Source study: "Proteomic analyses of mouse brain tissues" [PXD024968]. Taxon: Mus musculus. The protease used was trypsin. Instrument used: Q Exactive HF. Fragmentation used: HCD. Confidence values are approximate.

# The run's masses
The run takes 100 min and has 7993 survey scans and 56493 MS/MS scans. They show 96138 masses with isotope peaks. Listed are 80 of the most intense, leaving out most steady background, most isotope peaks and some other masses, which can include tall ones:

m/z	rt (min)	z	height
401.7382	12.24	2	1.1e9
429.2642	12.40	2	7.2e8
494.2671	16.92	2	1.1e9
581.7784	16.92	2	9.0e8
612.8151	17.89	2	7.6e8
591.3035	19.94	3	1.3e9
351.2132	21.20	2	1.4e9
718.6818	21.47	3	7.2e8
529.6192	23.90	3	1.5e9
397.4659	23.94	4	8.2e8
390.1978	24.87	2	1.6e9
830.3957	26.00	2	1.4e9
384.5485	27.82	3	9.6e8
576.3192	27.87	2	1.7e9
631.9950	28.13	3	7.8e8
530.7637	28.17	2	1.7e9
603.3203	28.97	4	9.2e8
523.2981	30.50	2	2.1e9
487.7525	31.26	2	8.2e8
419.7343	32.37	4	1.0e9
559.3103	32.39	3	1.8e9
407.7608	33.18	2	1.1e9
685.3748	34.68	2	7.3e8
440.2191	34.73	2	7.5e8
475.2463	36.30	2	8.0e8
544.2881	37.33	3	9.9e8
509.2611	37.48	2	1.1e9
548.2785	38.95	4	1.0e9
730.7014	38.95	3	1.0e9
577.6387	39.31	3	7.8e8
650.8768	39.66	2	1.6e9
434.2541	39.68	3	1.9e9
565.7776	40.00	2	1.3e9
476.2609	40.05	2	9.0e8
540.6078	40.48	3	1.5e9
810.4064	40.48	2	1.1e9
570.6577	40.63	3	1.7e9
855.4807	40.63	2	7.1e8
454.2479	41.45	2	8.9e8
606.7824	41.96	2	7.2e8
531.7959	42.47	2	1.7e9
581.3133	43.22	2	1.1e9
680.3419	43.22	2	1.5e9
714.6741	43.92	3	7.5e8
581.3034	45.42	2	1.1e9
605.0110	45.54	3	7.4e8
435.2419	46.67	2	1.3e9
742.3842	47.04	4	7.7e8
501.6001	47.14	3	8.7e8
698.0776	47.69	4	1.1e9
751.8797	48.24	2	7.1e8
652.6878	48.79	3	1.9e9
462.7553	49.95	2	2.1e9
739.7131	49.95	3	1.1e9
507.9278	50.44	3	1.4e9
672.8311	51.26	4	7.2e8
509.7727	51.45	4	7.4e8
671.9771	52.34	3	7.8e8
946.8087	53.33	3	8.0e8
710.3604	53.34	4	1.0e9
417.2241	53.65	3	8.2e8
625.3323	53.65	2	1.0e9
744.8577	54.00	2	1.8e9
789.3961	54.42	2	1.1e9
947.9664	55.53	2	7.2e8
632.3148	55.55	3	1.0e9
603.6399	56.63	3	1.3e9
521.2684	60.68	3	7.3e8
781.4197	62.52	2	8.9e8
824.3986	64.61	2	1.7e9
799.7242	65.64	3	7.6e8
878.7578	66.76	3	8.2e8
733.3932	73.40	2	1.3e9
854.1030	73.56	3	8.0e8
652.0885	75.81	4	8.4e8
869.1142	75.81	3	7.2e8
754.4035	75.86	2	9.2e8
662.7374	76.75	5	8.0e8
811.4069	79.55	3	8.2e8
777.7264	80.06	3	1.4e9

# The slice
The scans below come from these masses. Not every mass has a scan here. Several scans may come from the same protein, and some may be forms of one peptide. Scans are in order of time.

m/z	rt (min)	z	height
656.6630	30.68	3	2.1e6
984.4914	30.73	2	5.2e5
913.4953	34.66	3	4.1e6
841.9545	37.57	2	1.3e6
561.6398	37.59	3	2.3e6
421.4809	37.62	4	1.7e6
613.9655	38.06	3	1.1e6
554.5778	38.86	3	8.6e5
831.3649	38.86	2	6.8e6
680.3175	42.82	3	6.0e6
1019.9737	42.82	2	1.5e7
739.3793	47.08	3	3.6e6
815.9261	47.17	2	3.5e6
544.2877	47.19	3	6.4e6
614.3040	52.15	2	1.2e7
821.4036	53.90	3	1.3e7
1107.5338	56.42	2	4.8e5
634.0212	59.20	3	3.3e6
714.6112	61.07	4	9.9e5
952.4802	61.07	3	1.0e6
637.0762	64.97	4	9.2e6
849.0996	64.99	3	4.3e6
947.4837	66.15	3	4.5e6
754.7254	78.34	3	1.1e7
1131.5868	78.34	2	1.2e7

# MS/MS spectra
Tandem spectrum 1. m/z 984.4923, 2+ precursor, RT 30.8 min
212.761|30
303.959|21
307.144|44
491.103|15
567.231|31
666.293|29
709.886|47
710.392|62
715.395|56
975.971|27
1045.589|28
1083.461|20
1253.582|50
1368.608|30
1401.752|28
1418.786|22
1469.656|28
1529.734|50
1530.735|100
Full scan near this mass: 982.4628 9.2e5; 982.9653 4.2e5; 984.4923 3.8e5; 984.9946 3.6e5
Ion assignments: 307.14 (y2); 666.29 (y5); 1253.58 (y12); 1368.61 (y13); 1469.66 (y14); 715.40 (b6); 1401.75 (b14); 975.97 (precursor-17^2)
Top hit: KLKETN[+0.9840]GLSGSSVVMEC[+57.0215]K
Conf.: good

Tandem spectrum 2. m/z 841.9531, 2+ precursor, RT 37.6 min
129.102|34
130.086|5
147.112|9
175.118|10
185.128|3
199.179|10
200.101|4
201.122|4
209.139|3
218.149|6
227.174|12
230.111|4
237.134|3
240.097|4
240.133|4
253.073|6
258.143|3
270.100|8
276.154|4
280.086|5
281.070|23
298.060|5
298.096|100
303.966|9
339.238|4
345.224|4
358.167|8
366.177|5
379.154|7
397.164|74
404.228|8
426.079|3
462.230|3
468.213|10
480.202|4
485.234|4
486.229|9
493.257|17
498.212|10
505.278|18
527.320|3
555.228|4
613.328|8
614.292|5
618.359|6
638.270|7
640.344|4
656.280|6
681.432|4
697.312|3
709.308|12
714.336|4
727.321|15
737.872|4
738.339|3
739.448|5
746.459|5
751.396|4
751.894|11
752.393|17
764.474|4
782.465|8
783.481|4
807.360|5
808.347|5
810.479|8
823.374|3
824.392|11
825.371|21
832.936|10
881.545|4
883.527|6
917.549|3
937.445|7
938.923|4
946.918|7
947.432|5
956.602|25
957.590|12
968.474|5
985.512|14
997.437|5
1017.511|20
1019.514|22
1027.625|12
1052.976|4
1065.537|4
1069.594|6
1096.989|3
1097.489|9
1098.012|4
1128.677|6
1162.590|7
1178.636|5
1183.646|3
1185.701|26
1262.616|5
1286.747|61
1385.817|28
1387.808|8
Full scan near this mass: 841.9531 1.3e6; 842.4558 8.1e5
Ion assignments: 147.11 (y1); 218.15 (y2); 404.23 (y3); 505.28 (y4); 618.36 (y5); 746.46 (y6); 956.60 (y8); 1027.63 (y9); 1128.68 (y10); 1185.70 (y11); 1286.75 (y12); 1385.82 (y13); 298.10 (b2); 397.16 (b3); 498.21 (b4); 555.23 (b5); 656.28 (b6); 727.32 (b7); 937.45 (b9); 1065.54 (b10); 1178.64 (b11); 640.34 (b12^2); 129.10 (y1-18); 130.09 (y1-17); 201.12 (y2-17); 280.09 (b2-18); 379.15 (b3-18); 480.20 (b4-18); 638.27 (b6-18); 709.31 (b7-18); 270.10 (a2); 832.94 (precursor-18^2); 209.14 (HV-28 internal); 230.11 (GTA internal); 237.13 (HV internal); 240.13 (VTG-18 internal); 258.14 (VTG internal); 339.24 (PIK internal); 739.45 (PIKITW internal)
Top hit: C[+57.0215]HVTGTAPIKITWAK
Conf.: firm

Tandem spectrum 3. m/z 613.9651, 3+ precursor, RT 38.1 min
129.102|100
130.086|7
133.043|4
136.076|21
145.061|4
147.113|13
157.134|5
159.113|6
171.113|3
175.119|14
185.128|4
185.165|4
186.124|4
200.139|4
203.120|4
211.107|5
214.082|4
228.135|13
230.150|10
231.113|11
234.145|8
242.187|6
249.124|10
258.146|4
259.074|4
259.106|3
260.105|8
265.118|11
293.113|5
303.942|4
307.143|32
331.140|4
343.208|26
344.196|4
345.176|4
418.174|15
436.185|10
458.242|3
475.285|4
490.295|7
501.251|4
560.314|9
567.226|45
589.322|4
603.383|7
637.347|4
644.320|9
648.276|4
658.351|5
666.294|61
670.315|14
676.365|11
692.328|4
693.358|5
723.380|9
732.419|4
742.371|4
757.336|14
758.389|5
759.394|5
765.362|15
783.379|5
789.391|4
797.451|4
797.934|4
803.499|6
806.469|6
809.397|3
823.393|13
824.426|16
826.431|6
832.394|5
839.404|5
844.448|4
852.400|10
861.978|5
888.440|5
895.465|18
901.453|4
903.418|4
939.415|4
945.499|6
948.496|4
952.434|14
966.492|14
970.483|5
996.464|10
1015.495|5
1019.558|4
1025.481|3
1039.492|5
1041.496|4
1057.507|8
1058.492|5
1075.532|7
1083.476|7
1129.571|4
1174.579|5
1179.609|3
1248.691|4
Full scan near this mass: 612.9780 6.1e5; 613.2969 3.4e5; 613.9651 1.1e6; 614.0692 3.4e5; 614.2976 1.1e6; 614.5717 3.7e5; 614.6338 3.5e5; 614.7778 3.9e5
Ion assignments: 147.11 (y1); 307.14 (y2); 436.19 (y3); 567.23 (y4); 666.29 (y5); 765.36 (y6); 852.40 (y7); 939.42 (y8); 996.46 (y9); 1083.48 (y10); 242.19 (b2); 644.32 (b6); 844.45 (b8); 901.45 (b9); 1075.53 (b11); 1174.58 (b12); 637.35 (b13^2); 129.10 (y1-18); 130.09 (y1-17); 418.17 (y3-18); 648.28 (y5-18); 826.43 (b8-18); 970.48 (b10-18); 1057.51 (b11-18); 1058.49 (b11-17); 258.15 (GLS internal); 345.18 (LSGS internal); 133.04 (immonium C(cam))
Top hit: LKETN[+0.9840]GLSGSSVVMEC[+57.0215]K
Conf.: good

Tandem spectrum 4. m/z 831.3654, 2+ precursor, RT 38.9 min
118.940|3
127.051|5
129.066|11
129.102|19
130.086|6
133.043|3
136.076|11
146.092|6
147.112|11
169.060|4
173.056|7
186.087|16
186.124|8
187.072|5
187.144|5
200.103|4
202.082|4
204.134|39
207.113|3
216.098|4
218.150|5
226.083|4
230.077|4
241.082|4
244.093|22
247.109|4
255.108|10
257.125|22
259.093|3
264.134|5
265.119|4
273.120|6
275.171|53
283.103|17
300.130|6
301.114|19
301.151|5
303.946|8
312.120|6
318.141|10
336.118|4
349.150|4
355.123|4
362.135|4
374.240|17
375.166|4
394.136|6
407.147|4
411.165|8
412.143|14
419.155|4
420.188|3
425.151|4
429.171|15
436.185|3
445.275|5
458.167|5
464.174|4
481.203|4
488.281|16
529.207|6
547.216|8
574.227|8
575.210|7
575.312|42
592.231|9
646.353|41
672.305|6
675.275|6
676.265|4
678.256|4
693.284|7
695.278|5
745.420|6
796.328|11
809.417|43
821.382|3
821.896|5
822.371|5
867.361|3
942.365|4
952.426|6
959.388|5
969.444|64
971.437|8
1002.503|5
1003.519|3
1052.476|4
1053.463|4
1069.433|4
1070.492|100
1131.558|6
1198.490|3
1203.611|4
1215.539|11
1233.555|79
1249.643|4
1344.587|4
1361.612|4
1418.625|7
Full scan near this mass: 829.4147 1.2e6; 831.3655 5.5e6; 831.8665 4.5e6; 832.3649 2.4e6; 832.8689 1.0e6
Ion assignments: 147.11 (y1); 204.13 (y2); 275.17 (y3); 374.24 (y4); 488.28 (y5); 575.31 (y6); 646.35 (y7); 809.42 (y8); 969.44 (y9); 1070.49 (y10); 1233.56 (y11); 1361.61 (y12); 1418.63 (y13); 173.06 (b2); 244.09 (b3); 301.11 (b4); 429.17 (b5); 592.23 (b6); 693.28 (b7); 129.10 (y1-18); 130.09 (y1-17); 186.12 (y2-18); 952.43 (y9-17); 1052.48 (y10-18); 1053.46 (y10-17); 1215.54 (y11-18); 1344.59 (y12-17); 672.31 (y12-18^2); 226.08 (b3-18); 283.10 (b4-18); 411.17 (b5-18); 412.14 (b5-17); 574.23 (b6-18); 575.21 (b6-17); 675.28 (b7-18); 676.27 (b7-17); 216.10 (a3); 273.12 (a4); 129.07 (AG internal); 186.09 (GQ internal); 187.07 (DA internal); 202.08 (SN internal); 247.11 (YT-18 internal); 257.13 (AGQ internal); 265.12 (YT internal); 301.15 (SNV internal); 349.15 (GQY internal); 420.19 (AGQY internal); 425.15 (YTC[+57.0215] internal); 436.19 (YASN internal); 133.04 (immonium C(cam)); 136.08 (immonium Y)
Top hit: GDAGQYTC[+57.0215]YASNVAGK
Conf.: firm

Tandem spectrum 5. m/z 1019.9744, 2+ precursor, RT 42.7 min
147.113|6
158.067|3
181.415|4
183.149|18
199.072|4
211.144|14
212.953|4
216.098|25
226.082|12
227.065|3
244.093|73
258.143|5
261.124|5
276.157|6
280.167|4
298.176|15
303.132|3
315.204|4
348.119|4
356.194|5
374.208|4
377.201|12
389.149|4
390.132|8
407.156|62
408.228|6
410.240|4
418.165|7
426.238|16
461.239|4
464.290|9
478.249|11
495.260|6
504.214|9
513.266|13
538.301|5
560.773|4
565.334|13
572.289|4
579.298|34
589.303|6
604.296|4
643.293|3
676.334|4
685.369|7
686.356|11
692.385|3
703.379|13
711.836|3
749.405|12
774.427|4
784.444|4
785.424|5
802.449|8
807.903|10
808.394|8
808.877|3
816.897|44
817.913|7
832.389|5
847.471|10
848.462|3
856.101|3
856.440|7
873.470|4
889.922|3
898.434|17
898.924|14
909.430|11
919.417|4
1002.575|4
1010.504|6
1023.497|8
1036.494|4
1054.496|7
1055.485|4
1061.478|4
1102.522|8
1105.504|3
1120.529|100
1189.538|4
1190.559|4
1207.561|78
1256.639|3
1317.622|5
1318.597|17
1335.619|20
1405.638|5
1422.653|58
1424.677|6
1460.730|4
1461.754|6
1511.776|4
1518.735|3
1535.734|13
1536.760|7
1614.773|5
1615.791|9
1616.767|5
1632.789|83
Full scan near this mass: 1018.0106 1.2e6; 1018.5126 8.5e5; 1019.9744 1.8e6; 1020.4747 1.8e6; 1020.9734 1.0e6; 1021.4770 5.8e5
Ion assignments: 147.11 (y1); 276.16 (y2); 377.20 (y3); 478.25 (y4); 579.30 (y5); 692.39 (y6); 749.41 (y7); 909.43 (y8); 1120.53 (y10); 560.77 (y10^2); 1207.56 (y11); 1335.62 (y12); 1422.65 (y13); 711.84 (y13^2); 1535.73 (y14); 1632.79 (y15); 816.90 (y15^2); 898.43 (y16^2); 244.09 (b2); 407.16 (b3); 504.21 (b4); 832.39 (b7); 919.42 (b8); 258.14 (y2-18); 1102.52 (y10-18); 1189.54 (y11-18); 1317.62 (y12-18); 1318.60 (y12-17); 1405.64 (y13-17); 1614.77 (y15-18); 807.90 (y15-18^2); 808.39 (y15-17^2); 889.92 (y16-17^2); 226.08 (b2-18); 227.07 (b2-17); 389.15 (b3-18); 390.13 (b3-17); 216.10 (a2); 183.15 (PL-28 internal); 211.14 (PL internal); 261.12 (YP internal); 280.17 (PLS-18 internal); 298.18 (PLS internal); 303.13 (SQS internal); 374.21 (YPL internal); 426.24 (PLSQ internal); 461.24 (YPLS internal); 513.27 (PLSQS internal)
Top hit: NEYPLSQSPNC[+57.0215]GITTTEK
Conf.: firm

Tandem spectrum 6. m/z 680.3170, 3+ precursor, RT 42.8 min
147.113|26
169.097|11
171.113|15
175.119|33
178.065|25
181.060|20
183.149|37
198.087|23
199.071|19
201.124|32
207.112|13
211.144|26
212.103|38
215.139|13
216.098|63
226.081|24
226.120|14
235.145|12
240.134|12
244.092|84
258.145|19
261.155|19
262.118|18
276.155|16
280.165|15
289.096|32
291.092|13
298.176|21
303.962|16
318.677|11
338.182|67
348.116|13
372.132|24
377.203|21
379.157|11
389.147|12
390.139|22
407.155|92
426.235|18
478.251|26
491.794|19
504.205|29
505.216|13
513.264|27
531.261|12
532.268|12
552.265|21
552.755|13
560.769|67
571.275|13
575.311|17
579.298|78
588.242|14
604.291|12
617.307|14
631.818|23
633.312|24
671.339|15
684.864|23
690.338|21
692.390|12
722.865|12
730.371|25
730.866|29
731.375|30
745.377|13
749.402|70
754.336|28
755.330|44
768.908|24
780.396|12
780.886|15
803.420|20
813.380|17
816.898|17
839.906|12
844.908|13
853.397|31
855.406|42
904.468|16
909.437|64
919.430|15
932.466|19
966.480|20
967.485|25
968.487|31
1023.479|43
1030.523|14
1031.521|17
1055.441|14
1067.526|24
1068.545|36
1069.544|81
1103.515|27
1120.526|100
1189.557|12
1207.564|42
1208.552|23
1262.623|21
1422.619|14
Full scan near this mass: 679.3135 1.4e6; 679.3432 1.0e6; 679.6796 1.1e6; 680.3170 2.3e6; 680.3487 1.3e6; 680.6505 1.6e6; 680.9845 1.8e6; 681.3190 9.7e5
The same neutral mass as scan 5, in a different charge state and at about the same time. Shared peaks include scan 5's y5, y6, y7, y8, y10, y10^2, y11 and y15^2.
Ion assignments: 147.11 (y1); 276.16 (y2); 377.20 (y3); 478.25 (y4); 579.30 (y5); 692.39 (y6); 749.40 (y7); 909.44 (y8); 1023.48 (y9); 1120.53 (y10); 560.77 (y10^2); 1207.56 (y11); 604.29 (y11^2); 816.90 (y15^2); 244.09 (b2); 407.16 (b3); 504.21 (b4); 258.15 (y2-18); 338.18 (y6-17^2); 1103.52 (y10-17); 1189.56 (y11-18); 226.08 (b2-18); 389.15 (b3-18); 216.10 (a2); 379.16 (a3); 171.11 (GI internal); 183.15 (PL-28 internal); 201.12 (LS internal); 211.14 (PL internal); 212.10 (PN internal); 215.14 (IT internal); 280.17 (PLS-18 internal); 298.18 (PLS internal); 372.13 (PNC[+57.0215] internal); 426.24 (PLSQ internal); 513.26 (PLSQS internal)
Top hit: NEYPLSQSPNC[+57.0215]GITTTEK
Conf.: firm

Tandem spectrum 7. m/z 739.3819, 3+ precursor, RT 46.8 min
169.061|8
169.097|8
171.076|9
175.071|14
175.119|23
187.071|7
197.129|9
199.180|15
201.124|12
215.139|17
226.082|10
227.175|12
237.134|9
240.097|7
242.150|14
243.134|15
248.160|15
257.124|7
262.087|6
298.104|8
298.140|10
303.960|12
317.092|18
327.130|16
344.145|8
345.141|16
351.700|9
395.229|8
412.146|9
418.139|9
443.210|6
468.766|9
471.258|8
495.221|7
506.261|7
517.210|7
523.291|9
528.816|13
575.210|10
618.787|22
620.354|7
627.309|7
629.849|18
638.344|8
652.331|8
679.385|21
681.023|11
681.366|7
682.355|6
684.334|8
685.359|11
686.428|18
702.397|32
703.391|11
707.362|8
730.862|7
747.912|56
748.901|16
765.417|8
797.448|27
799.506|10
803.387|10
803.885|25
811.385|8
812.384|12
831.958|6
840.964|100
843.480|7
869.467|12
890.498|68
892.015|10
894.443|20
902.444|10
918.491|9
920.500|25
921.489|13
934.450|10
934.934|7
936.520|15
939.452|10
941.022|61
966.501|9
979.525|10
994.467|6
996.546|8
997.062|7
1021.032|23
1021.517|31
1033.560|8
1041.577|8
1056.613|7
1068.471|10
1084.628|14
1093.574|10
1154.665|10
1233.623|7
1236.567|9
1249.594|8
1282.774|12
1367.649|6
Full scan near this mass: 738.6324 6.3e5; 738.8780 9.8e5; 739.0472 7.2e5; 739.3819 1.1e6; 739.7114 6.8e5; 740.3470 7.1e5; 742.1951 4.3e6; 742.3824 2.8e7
Ion assignments: 175.12 (y1); 702.40 (y6); 351.70 (y6^2); 528.82 (y9^2); 629.85 (y11^2); 679.39 (y12^2); 747.91 (y13^2); 797.45 (y14^2); 840.96 (y15^2); 890.50 (y16^2); 941.02 (y17^2); 681.02 (y18^3); 175.07 (b2); 831.96 (y15-18^2); 317.09 (b3-18); 418.14 (b4-18); 517.21 (b5-18)
Top hit: SSC[+57.0215]TVSVHVSDRVVPPSFVR with an M+1 precursor
Conf.: firm

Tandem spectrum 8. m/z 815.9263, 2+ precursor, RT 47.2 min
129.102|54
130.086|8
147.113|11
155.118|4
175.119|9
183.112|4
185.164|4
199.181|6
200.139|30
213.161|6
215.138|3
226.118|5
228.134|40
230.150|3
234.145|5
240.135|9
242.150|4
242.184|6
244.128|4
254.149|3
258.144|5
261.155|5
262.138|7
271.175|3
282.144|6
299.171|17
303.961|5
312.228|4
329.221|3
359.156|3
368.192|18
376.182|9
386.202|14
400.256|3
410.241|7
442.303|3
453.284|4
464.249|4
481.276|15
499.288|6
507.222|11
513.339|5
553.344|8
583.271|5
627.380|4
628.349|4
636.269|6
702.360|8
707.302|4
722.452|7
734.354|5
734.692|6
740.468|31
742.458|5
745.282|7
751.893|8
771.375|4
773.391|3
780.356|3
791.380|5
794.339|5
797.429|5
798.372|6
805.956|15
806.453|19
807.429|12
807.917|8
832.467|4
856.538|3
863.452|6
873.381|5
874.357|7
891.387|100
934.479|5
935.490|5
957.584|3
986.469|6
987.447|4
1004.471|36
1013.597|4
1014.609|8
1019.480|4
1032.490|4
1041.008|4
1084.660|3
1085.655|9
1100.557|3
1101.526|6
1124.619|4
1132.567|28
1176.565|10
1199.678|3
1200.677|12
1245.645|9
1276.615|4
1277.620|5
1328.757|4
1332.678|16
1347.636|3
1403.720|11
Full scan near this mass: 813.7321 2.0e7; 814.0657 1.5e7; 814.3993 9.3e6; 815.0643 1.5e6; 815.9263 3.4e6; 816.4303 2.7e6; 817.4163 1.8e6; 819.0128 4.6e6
Ion assignments: 147.11 (y1); 262.14 (y2); 376.18 (y3); 507.22 (y4); 636.27 (y5); 707.30 (y6); 794.34 (y7); 891.39 (y8); 1004.47 (y9); 1132.57 (y10); 1245.65 (y11); 1332.68 (y12); 1403.72 (y13); 702.36 (y13^2); 228.13 (b2); 299.17 (b3); 386.20 (b4); 499.29 (b5); 627.38 (b6); 740.47 (b7); 1124.62 (b11); 628.35 (b12^2); 129.10 (y1-18); 130.09 (y1-17); 244.13 (y2-18); 359.16 (y3-17); 873.38 (y8-18); 874.36 (y8-17); 986.47 (y9-18); 987.45 (y9-17); 282.14 (b3-17); 368.19 (b4-18); 481.28 (b5-18); 722.45 (b7-18); 734.35 (b14-17^2); 200.14 (a2); 271.18 (a3); 242.18 (LK internal); 329.22 (SLK internal); 400.26 (ASLK internal); 442.30 (SLKI internal)
Top hit: NLASLKIPSAEMNDK
Conf.: firm

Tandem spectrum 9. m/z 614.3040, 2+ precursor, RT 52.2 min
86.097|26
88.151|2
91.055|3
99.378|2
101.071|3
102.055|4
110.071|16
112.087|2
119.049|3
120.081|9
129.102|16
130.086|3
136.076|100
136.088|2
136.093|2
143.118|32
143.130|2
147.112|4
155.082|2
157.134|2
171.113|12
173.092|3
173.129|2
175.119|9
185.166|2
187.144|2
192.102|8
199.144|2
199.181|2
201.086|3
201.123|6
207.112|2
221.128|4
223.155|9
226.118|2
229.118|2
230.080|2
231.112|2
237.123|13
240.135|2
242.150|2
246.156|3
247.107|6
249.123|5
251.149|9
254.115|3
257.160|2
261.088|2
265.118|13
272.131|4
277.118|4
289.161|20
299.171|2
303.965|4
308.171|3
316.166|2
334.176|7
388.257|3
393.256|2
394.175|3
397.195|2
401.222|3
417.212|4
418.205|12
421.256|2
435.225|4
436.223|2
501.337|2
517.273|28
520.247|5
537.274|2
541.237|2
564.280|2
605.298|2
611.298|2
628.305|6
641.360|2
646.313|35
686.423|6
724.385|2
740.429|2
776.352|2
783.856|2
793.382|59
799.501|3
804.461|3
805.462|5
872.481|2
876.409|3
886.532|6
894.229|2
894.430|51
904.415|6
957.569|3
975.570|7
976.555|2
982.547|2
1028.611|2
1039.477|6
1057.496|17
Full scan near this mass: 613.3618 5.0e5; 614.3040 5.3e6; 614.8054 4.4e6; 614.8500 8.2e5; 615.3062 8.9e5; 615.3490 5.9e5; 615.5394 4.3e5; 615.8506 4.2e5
Ion assignments: 175.12 (y1); 289.16 (y2); 418.21 (y3); 517.27 (y4); 646.31 (y5); 793.38 (y6); 397.20 (y6^2); 894.43 (y7); 1057.50 (y8); 171.11 (b2); 334.18 (b3); 435.23 (b4); 272.13 (y2-17); 628.31 (y5-18); 776.35 (y6-17); 1039.48 (y8-18); 520.25 (y8-18^2); 316.17 (b3-18); 417.21 (b4-18); 564.28 (b5-18); 143.12 (a2); 605.30 (precursor-18^2); 201.12 (EV-28 internal); 221.13 (TF-28 internal); 229.12 (EV internal); 231.11 (TF-18 internal); 237.12 (YT-28 internal); 247.11 (YT-18 internal); 249.12 (TF internal); 265.12 (YT internal); 277.12 (FE internal); 86.10 (immonium L/I); 102.06 (immonium E); 112.09 (immonium R-17); 120.08 (immonium F); 136.08 (immonium Y)
Top hit: GLYTFEVENR
Conf.: firm

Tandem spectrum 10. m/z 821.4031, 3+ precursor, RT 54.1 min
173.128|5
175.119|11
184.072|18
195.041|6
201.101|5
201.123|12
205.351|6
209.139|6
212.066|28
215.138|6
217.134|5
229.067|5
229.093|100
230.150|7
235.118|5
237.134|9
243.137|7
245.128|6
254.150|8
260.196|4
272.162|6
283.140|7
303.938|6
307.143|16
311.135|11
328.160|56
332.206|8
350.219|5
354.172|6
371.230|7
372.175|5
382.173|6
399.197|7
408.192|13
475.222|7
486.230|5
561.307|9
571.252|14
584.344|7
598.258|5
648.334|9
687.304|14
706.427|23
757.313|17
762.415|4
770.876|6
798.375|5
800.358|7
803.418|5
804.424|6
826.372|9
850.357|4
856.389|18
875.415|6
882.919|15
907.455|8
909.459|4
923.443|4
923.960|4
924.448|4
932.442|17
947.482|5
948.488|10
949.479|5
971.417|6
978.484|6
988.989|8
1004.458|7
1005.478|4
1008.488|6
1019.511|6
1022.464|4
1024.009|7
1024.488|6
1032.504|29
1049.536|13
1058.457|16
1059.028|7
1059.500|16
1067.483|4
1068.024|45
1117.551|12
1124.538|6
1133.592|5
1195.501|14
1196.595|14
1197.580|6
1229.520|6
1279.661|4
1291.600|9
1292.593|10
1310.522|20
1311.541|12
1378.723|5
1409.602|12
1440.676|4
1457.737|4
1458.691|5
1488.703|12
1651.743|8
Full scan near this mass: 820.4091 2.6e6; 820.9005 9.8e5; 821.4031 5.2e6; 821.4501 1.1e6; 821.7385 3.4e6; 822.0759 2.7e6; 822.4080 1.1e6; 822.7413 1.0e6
Ion assignments: 307.14 (y2); 408.19 (y3); 571.25 (y4); 757.31 (y6); 856.39 (y7); 971.42 (y8); 1058.46 (y9); 1195.50 (y10); 598.26 (y10^2); 1310.52 (y11); 1409.60 (y12); 1651.74 (y14); 826.37 (y14^2); 882.92 (y15^2); 932.44 (y16^2); 988.99 (y17^2); 1032.50 (y18^2); 1068.02 (y19^2); 1117.55 (y20^2); 229.09 (b2); 328.16 (b3); 399.20 (b4); 486.23 (b5); 923.44 (y16-18^2); 1024.01 (y18-17^2); 1059.03 (y19-18^2); 1059.50 (y19-17^2); 212.07 (b2-17); 311.14 (b3-17); 382.17 (b4-17); 1019.51 (b19-17^2); 201.10 (a2); 173.13 (SL-28 internal); 201.12 (SL internal); 254.15 (ASL-18 internal); 272.16 (ASL internal); 371.23 (VASL internal)
Top hit: NNVASLVINKVDHSDVGEYTC[+57.0215]K
Conf.: firm

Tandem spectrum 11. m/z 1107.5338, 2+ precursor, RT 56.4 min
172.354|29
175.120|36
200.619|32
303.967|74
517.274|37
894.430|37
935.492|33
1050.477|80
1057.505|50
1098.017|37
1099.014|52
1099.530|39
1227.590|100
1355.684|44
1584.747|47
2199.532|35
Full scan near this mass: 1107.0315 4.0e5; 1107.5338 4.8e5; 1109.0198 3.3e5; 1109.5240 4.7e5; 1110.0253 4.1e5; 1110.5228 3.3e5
Ion assignments: 175.12 (y1); 517.27 (y4); 894.43 (y7); 1057.51 (y8); 1227.59 (y10); 1355.68 (y11); 1584.75 (y13); 1050.48 (y18^2); 1098.02 (precursor-18^2)
Top hit: IPSAEMNDKGLYTFEVENR with an M+1 precursor
Conf.: good

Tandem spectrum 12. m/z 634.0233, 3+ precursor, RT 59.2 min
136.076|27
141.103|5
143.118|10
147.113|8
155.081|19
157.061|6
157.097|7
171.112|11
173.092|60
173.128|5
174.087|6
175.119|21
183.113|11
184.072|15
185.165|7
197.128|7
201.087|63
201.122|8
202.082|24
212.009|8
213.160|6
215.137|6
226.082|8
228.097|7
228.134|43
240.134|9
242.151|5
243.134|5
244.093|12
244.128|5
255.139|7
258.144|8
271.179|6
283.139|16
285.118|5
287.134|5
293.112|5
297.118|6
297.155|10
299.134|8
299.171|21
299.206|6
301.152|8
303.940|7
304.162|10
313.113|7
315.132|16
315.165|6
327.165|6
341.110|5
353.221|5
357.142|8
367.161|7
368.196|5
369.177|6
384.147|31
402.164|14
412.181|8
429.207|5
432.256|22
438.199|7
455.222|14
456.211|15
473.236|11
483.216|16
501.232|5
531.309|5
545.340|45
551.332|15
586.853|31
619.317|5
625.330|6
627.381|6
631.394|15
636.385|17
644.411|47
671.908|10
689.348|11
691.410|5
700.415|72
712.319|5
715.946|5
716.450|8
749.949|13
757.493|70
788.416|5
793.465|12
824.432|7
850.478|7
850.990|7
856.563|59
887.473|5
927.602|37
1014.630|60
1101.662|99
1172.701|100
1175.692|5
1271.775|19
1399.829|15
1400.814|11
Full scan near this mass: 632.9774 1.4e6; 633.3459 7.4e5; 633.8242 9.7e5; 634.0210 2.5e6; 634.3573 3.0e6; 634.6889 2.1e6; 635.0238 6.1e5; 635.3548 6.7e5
Ion assignments: 175.12 (y1); 304.16 (y2); 432.26 (y3); 545.34 (y4); 644.41 (y5); 757.49 (y6); 856.56 (y7); 927.60 (y8); 1014.63 (y9); 1101.66 (y10); 551.33 (y10^2); 1172.70 (y11); 586.85 (y11^2); 1271.78 (y12); 636.39 (y12^2); 671.91 (y13^2); 1399.83 (y14); 700.42 (y14^2); 749.95 (y15^2); 793.47 (y16^2); 850.48 (y17^2); 201.09 (b2); 315.13 (b3); 402.16 (b4); 501.23 (b5); 627.38 (y5-17); 691.41 (y14-18^2); 297.12 (b3-18); 384.15 (b4-18); 483.22 (b5-18); 173.09 (a2); 287.13 (a3); 473.24 (a5); 143.12 (AV-28 internal); 157.10 (VG internal); 171.11 (AV internal); 174.09 (NS-28 internal); 184.07 (NS-18 internal); 185.17 (VL-28 internal); 202.08 (NS internal); 213.16 (VL internal); 226.08 (EN-18 internal); 228.13 (VGA internal); 240.13 (KE-18 internal); 242.15 (AVA internal); 244.09 (EN internal); 244.13 (SVG internal); 258.14 (KE internal); 283.14 (NSV-18 internal); 299.17 (GAVA internal); 301.15 (NSV internal); 315.17 (SVGA internal)
Top hit: AENSVGAVASSAVLVIKER
Conf.: firm

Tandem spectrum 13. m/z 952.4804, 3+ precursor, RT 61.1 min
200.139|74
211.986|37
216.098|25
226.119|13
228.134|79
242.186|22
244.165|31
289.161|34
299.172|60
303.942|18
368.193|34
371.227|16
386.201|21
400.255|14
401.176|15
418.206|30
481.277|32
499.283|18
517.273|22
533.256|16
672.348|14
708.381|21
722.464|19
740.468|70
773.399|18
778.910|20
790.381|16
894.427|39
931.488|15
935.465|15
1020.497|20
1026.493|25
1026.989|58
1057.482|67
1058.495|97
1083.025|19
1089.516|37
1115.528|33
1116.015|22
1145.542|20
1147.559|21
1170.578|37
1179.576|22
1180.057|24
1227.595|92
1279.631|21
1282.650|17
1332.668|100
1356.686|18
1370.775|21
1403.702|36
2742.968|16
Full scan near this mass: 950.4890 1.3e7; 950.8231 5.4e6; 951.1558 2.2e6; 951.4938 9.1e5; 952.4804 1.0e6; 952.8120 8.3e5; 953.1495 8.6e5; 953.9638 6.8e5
Against scan 8, this peptide measures about 1224.58 Da heavier. Shared peaks include scan 8's b2, b3, b4, b5 and b7.
Ion assignments: 289.16 (y2); 418.21 (y3); 517.27 (y4); 894.43 (y7); 1057.48 (y8); 1170.58 (y9); 1227.60 (y10); 1058.50 (y18^2); 228.13 (b2); 299.17 (b3); 386.20 (b4); 499.28 (b5); 740.47 (b7); 401.18 (y3-17); 1026.49 (y18-64^2); 368.19 (b4-18); 481.28 (b5-18); 722.46 (b7-18); 1332.67 (b24-17^2); 200.14 (a2); 242.19 (LK internal); 400.26 (ASLK internal); 1026.99 (y18-64^2 iso1)
Top hit: NLASLKIPSAEM[+15.9949]NDKGLYTFEVENR
Conf.: firm

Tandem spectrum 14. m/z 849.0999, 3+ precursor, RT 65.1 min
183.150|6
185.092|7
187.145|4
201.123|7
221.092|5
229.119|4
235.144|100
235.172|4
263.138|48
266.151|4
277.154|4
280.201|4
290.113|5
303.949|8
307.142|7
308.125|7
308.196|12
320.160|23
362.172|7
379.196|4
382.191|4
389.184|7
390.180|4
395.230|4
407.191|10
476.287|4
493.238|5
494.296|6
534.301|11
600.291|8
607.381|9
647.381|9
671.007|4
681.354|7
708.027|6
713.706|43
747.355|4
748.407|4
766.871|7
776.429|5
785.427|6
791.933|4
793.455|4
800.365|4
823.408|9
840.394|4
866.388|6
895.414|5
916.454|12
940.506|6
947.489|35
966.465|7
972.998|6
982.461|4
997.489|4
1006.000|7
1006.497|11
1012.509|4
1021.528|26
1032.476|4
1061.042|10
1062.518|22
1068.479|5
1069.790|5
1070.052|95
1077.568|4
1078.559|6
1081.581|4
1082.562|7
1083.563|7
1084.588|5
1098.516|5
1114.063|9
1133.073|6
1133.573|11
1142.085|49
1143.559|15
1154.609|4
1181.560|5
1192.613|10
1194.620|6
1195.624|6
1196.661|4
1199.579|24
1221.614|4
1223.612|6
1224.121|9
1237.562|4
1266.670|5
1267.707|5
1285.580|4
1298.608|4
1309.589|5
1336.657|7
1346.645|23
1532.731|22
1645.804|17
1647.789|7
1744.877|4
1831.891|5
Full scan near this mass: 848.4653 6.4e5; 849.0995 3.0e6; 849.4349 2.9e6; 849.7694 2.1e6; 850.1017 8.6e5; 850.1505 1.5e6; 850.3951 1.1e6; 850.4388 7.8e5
Ion assignments: 534.30 (y5); 647.38 (y6); 776.43 (y7); 947.49 (y9); 1062.52 (y10); 1199.58 (y11); 600.29 (y11^2); 1346.65 (y12); 1532.73 (y13); 766.87 (y13^2); 1645.80 (y14); 823.41 (y14^2); 1744.88 (y15); 1831.89 (y16); 916.45 (y16^2); 973.00 (y17^2); 1021.53 (y18^2); 1070.05 (y19^2); 1142.09 (y21^2); 1223.61 (y22^2); 263.14 (b2); 320.16 (b3); 407.19 (b4); 1006.50 (b18^2); 1181.56 (y11-18); 1012.51 (y18-18^2); 1061.04 (y19-18^2); 1133.07 (y21-18^2); 1133.57 (y21-17^2); 389.18 (b4-18); 997.49 (b18-18^2); 235.14 (a2); 379.20 (a4); 185.09 (SP internal); 201.12 (IS internal); 221.09 (YG internal); 290.11 (YGS-18 internal); 308.13 (YGS internal); 308.20 (PPI internal); 395.23 (SPPI internal); 494.30 (PPISV internal); 607.38 (PPISVL internal); 1224.12 (y22^2 iso1)
Top hit: VYGSPPISVLWFHDGNEISSGRK
Conf.: firm

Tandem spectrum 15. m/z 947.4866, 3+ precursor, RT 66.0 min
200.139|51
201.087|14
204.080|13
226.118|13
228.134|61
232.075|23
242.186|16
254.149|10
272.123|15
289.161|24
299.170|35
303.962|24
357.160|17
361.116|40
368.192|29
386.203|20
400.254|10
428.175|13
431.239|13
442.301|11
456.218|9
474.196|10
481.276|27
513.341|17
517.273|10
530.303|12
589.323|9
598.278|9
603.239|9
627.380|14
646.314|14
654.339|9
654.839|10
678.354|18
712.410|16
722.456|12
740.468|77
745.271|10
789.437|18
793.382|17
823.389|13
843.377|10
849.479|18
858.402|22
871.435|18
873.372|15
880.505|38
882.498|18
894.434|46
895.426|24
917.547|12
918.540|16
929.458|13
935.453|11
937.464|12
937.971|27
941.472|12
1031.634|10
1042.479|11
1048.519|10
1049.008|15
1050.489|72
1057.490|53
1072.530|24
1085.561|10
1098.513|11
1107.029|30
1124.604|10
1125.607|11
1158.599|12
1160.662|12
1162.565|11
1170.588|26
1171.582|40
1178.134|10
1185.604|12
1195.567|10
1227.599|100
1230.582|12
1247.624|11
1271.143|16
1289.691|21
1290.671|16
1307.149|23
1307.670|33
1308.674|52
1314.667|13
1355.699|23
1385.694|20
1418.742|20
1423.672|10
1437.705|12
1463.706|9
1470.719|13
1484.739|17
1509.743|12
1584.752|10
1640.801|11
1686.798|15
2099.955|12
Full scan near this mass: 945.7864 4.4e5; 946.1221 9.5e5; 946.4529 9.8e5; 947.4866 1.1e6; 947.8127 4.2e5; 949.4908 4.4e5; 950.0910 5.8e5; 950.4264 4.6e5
Ion assignments: 289.16 (y2); 517.27 (y4); 646.31 (y5); 793.38 (y6); 894.43 (y7); 1057.49 (y8); 1170.59 (y9); 1227.60 (y10); 1355.70 (y11); 678.35 (y11^2); 1470.72 (y12); 1584.75 (y13); 858.40 (y14^2); 2099.96 (y18); 1050.49 (y18^2); 1107.03 (y19^2); 1271.14 (y22^2); 871.44 (y23^3); 228.13 (b2); 299.17 (b3); 386.20 (b4); 627.38 (b6); 740.47 (b7); 1484.74 (b14); 1098.51 (y19-17^2); 1162.57 (y20-17^2); 368.19 (b4-18); 481.28 (b5-18); 722.46 (b7-18); 200.14 (a2); 941.47 (precursor-17^3); 201.09 (AE internal); 242.19 (LK internal); 361.12 (MND internal); 400.25 (ASLK internal); 442.30 (SLKI internal); 1171.58 (y9 iso1)
Top hit: NLASLKIPSAEMNDKGLYTFEVENR with an M+1 precursor
Conf.: firm

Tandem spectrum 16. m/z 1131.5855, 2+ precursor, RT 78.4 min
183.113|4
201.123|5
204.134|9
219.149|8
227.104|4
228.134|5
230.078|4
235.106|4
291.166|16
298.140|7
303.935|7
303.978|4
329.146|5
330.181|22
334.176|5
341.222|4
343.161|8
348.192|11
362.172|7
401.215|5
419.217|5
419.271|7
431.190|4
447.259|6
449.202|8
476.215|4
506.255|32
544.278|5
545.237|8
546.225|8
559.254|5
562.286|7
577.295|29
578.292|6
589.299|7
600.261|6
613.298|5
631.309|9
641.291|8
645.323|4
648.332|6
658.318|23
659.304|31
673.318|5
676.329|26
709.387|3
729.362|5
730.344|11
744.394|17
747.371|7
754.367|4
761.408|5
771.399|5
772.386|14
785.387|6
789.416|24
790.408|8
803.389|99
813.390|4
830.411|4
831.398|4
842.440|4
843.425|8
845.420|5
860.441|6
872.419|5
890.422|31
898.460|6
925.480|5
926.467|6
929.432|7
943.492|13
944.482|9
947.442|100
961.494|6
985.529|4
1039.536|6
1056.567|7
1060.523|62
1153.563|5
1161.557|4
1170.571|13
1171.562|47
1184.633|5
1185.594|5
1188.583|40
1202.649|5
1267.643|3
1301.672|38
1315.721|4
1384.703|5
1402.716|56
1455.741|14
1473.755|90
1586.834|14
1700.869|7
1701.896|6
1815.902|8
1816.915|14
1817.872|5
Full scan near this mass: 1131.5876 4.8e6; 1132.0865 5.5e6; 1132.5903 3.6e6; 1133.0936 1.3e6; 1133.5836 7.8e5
Ion assignments: 204.13 (y2); 291.17 (y3); 506.26 (y5); 577.30 (y6); 803.39 (y8); 890.42 (y9); 947.44 (y10); 1060.52 (y11); 1188.58 (y12); 1301.67 (y13); 1402.72 (y14); 1473.76 (y15); 1586.83 (y16); 1700.87 (y17); 1815.90 (y18); 201.12 (b2); 348.19 (b3); 447.26 (b4); 562.29 (b5); 676.33 (b6); 789.42 (b7); 860.44 (b8); 961.49 (b9); 1202.65 (b11); 1315.72 (b12); 401.22 (y4-18); 785.39 (y8-18); 872.42 (y9-18); 929.43 (y10-18); 1170.57 (y12-18); 1171.56 (y12-17); 1384.70 (y14-18); 1455.74 (y15-18); 183.11 (b2-18); 330.18 (b3-18); 544.28 (b5-18); 658.32 (b6-18); 659.30 (b6-17); 771.40 (b7-18); 772.39 (b7-17); 842.44 (b8-18); 843.43 (b8-17); 943.49 (b9-18); 944.48 (b9-17); 1056.57 (b10-18); 1184.63 (b11-18); 648.33 (a6); 227.10 (PE internal); 228.13 (NI internal); 230.08 (DN internal); 235.11 (SF internal); 298.14 (PEA internal); 329.15 (VDN internal); 334.18 (SFV internal); 343.16 (DNI internal); 362.17 (FVD internal); 449.20 (SFVD internal); 476.22 (FVDN internal); 600.26 (PEASQS internal); 1816.92 (y18 iso1)
Top hit: ISFVDNIATLQLGSPEASQSGK
Conf.: firm

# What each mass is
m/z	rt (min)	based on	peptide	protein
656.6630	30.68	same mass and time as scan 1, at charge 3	KLKETN[+0.9840]GLSGSSVVMEC[+57.0215]K	Ttn
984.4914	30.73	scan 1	KLKETN[+0.9840]GLSGSSVVMEC[+57.0215]K	Ttn
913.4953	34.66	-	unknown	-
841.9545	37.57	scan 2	C[+57.0215]HVTGTAPIKITWAK	Ttn
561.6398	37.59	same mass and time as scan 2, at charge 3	C[+57.0215]HVTGTAPIKITWAK	Ttn
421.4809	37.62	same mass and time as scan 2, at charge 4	C[+57.0215]HVTGTAPIKITWAK	Ttn
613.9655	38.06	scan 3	LKETN[+0.9840]GLSGSSVVMEC[+57.0215]K	Ttn
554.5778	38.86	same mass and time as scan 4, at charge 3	GDAGQYTC[+57.0215]YASNVAGK	Ttn
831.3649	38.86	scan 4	GDAGQYTC[+57.0215]YASNVAGK	Ttn
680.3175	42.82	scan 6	NEYPLSQSPNC[+57.0215]GITTTEK	Ttn
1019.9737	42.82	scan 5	NEYPLSQSPNC[+57.0215]GITTTEK	Ttn
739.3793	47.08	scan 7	SSC[+57.0215]TVSVHVSDRVVPPSFVR with an M+1 precursor	Ttn
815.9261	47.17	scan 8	NLASLKIPSAEMNDK	Ttn
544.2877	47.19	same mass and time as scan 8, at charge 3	NLASLKIPSAEMNDK	Ttn
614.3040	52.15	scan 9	GLYTFEVENR	Ttn
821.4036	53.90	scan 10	NNVASLVINKVDHSDVGEYTC[+57.0215]K	Ttn
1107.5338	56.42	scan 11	IPSAEMNDKGLYTFEVENR with an M+1 precursor	Ttn
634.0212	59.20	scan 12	AENSVGAVASSAVLVIKER	Ttn
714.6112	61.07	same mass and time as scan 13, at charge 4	NLASLKIPSAEM[+15.9949]NDKGLYTFEVENR	Ttn
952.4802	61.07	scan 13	NLASLKIPSAEM[+15.9949]NDKGLYTFEVENR	Ttn
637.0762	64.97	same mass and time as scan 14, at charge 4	VYGSPPISVLWFHDGNEISSGRK	Ttn
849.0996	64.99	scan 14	VYGSPPISVLWFHDGNEISSGRK	Ttn
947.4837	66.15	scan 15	NLASLKIPSAEMNDKGLYTFEVENR with an M+1 precursor	Ttn
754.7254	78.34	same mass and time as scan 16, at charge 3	ISFVDNIATLQLGSPEASQSGK	Ttn
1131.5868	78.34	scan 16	ISFVDNIATLQLGSPEASQSGK	Ttn

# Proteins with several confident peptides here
- Scans 1, 2, 3, 4, 5, 6, 7, 8, 9, 10, 11, 12, 13, 14, 15 and 16: 14 peptides of Titin (Ttn, A2ASS6). These scans cover residues 7488-7509, 7586-7610, 7614-7633, 7851-7868, 7960-8000, 8121-8135, 8165-8180 and 8575-8615 of its 35213 residues.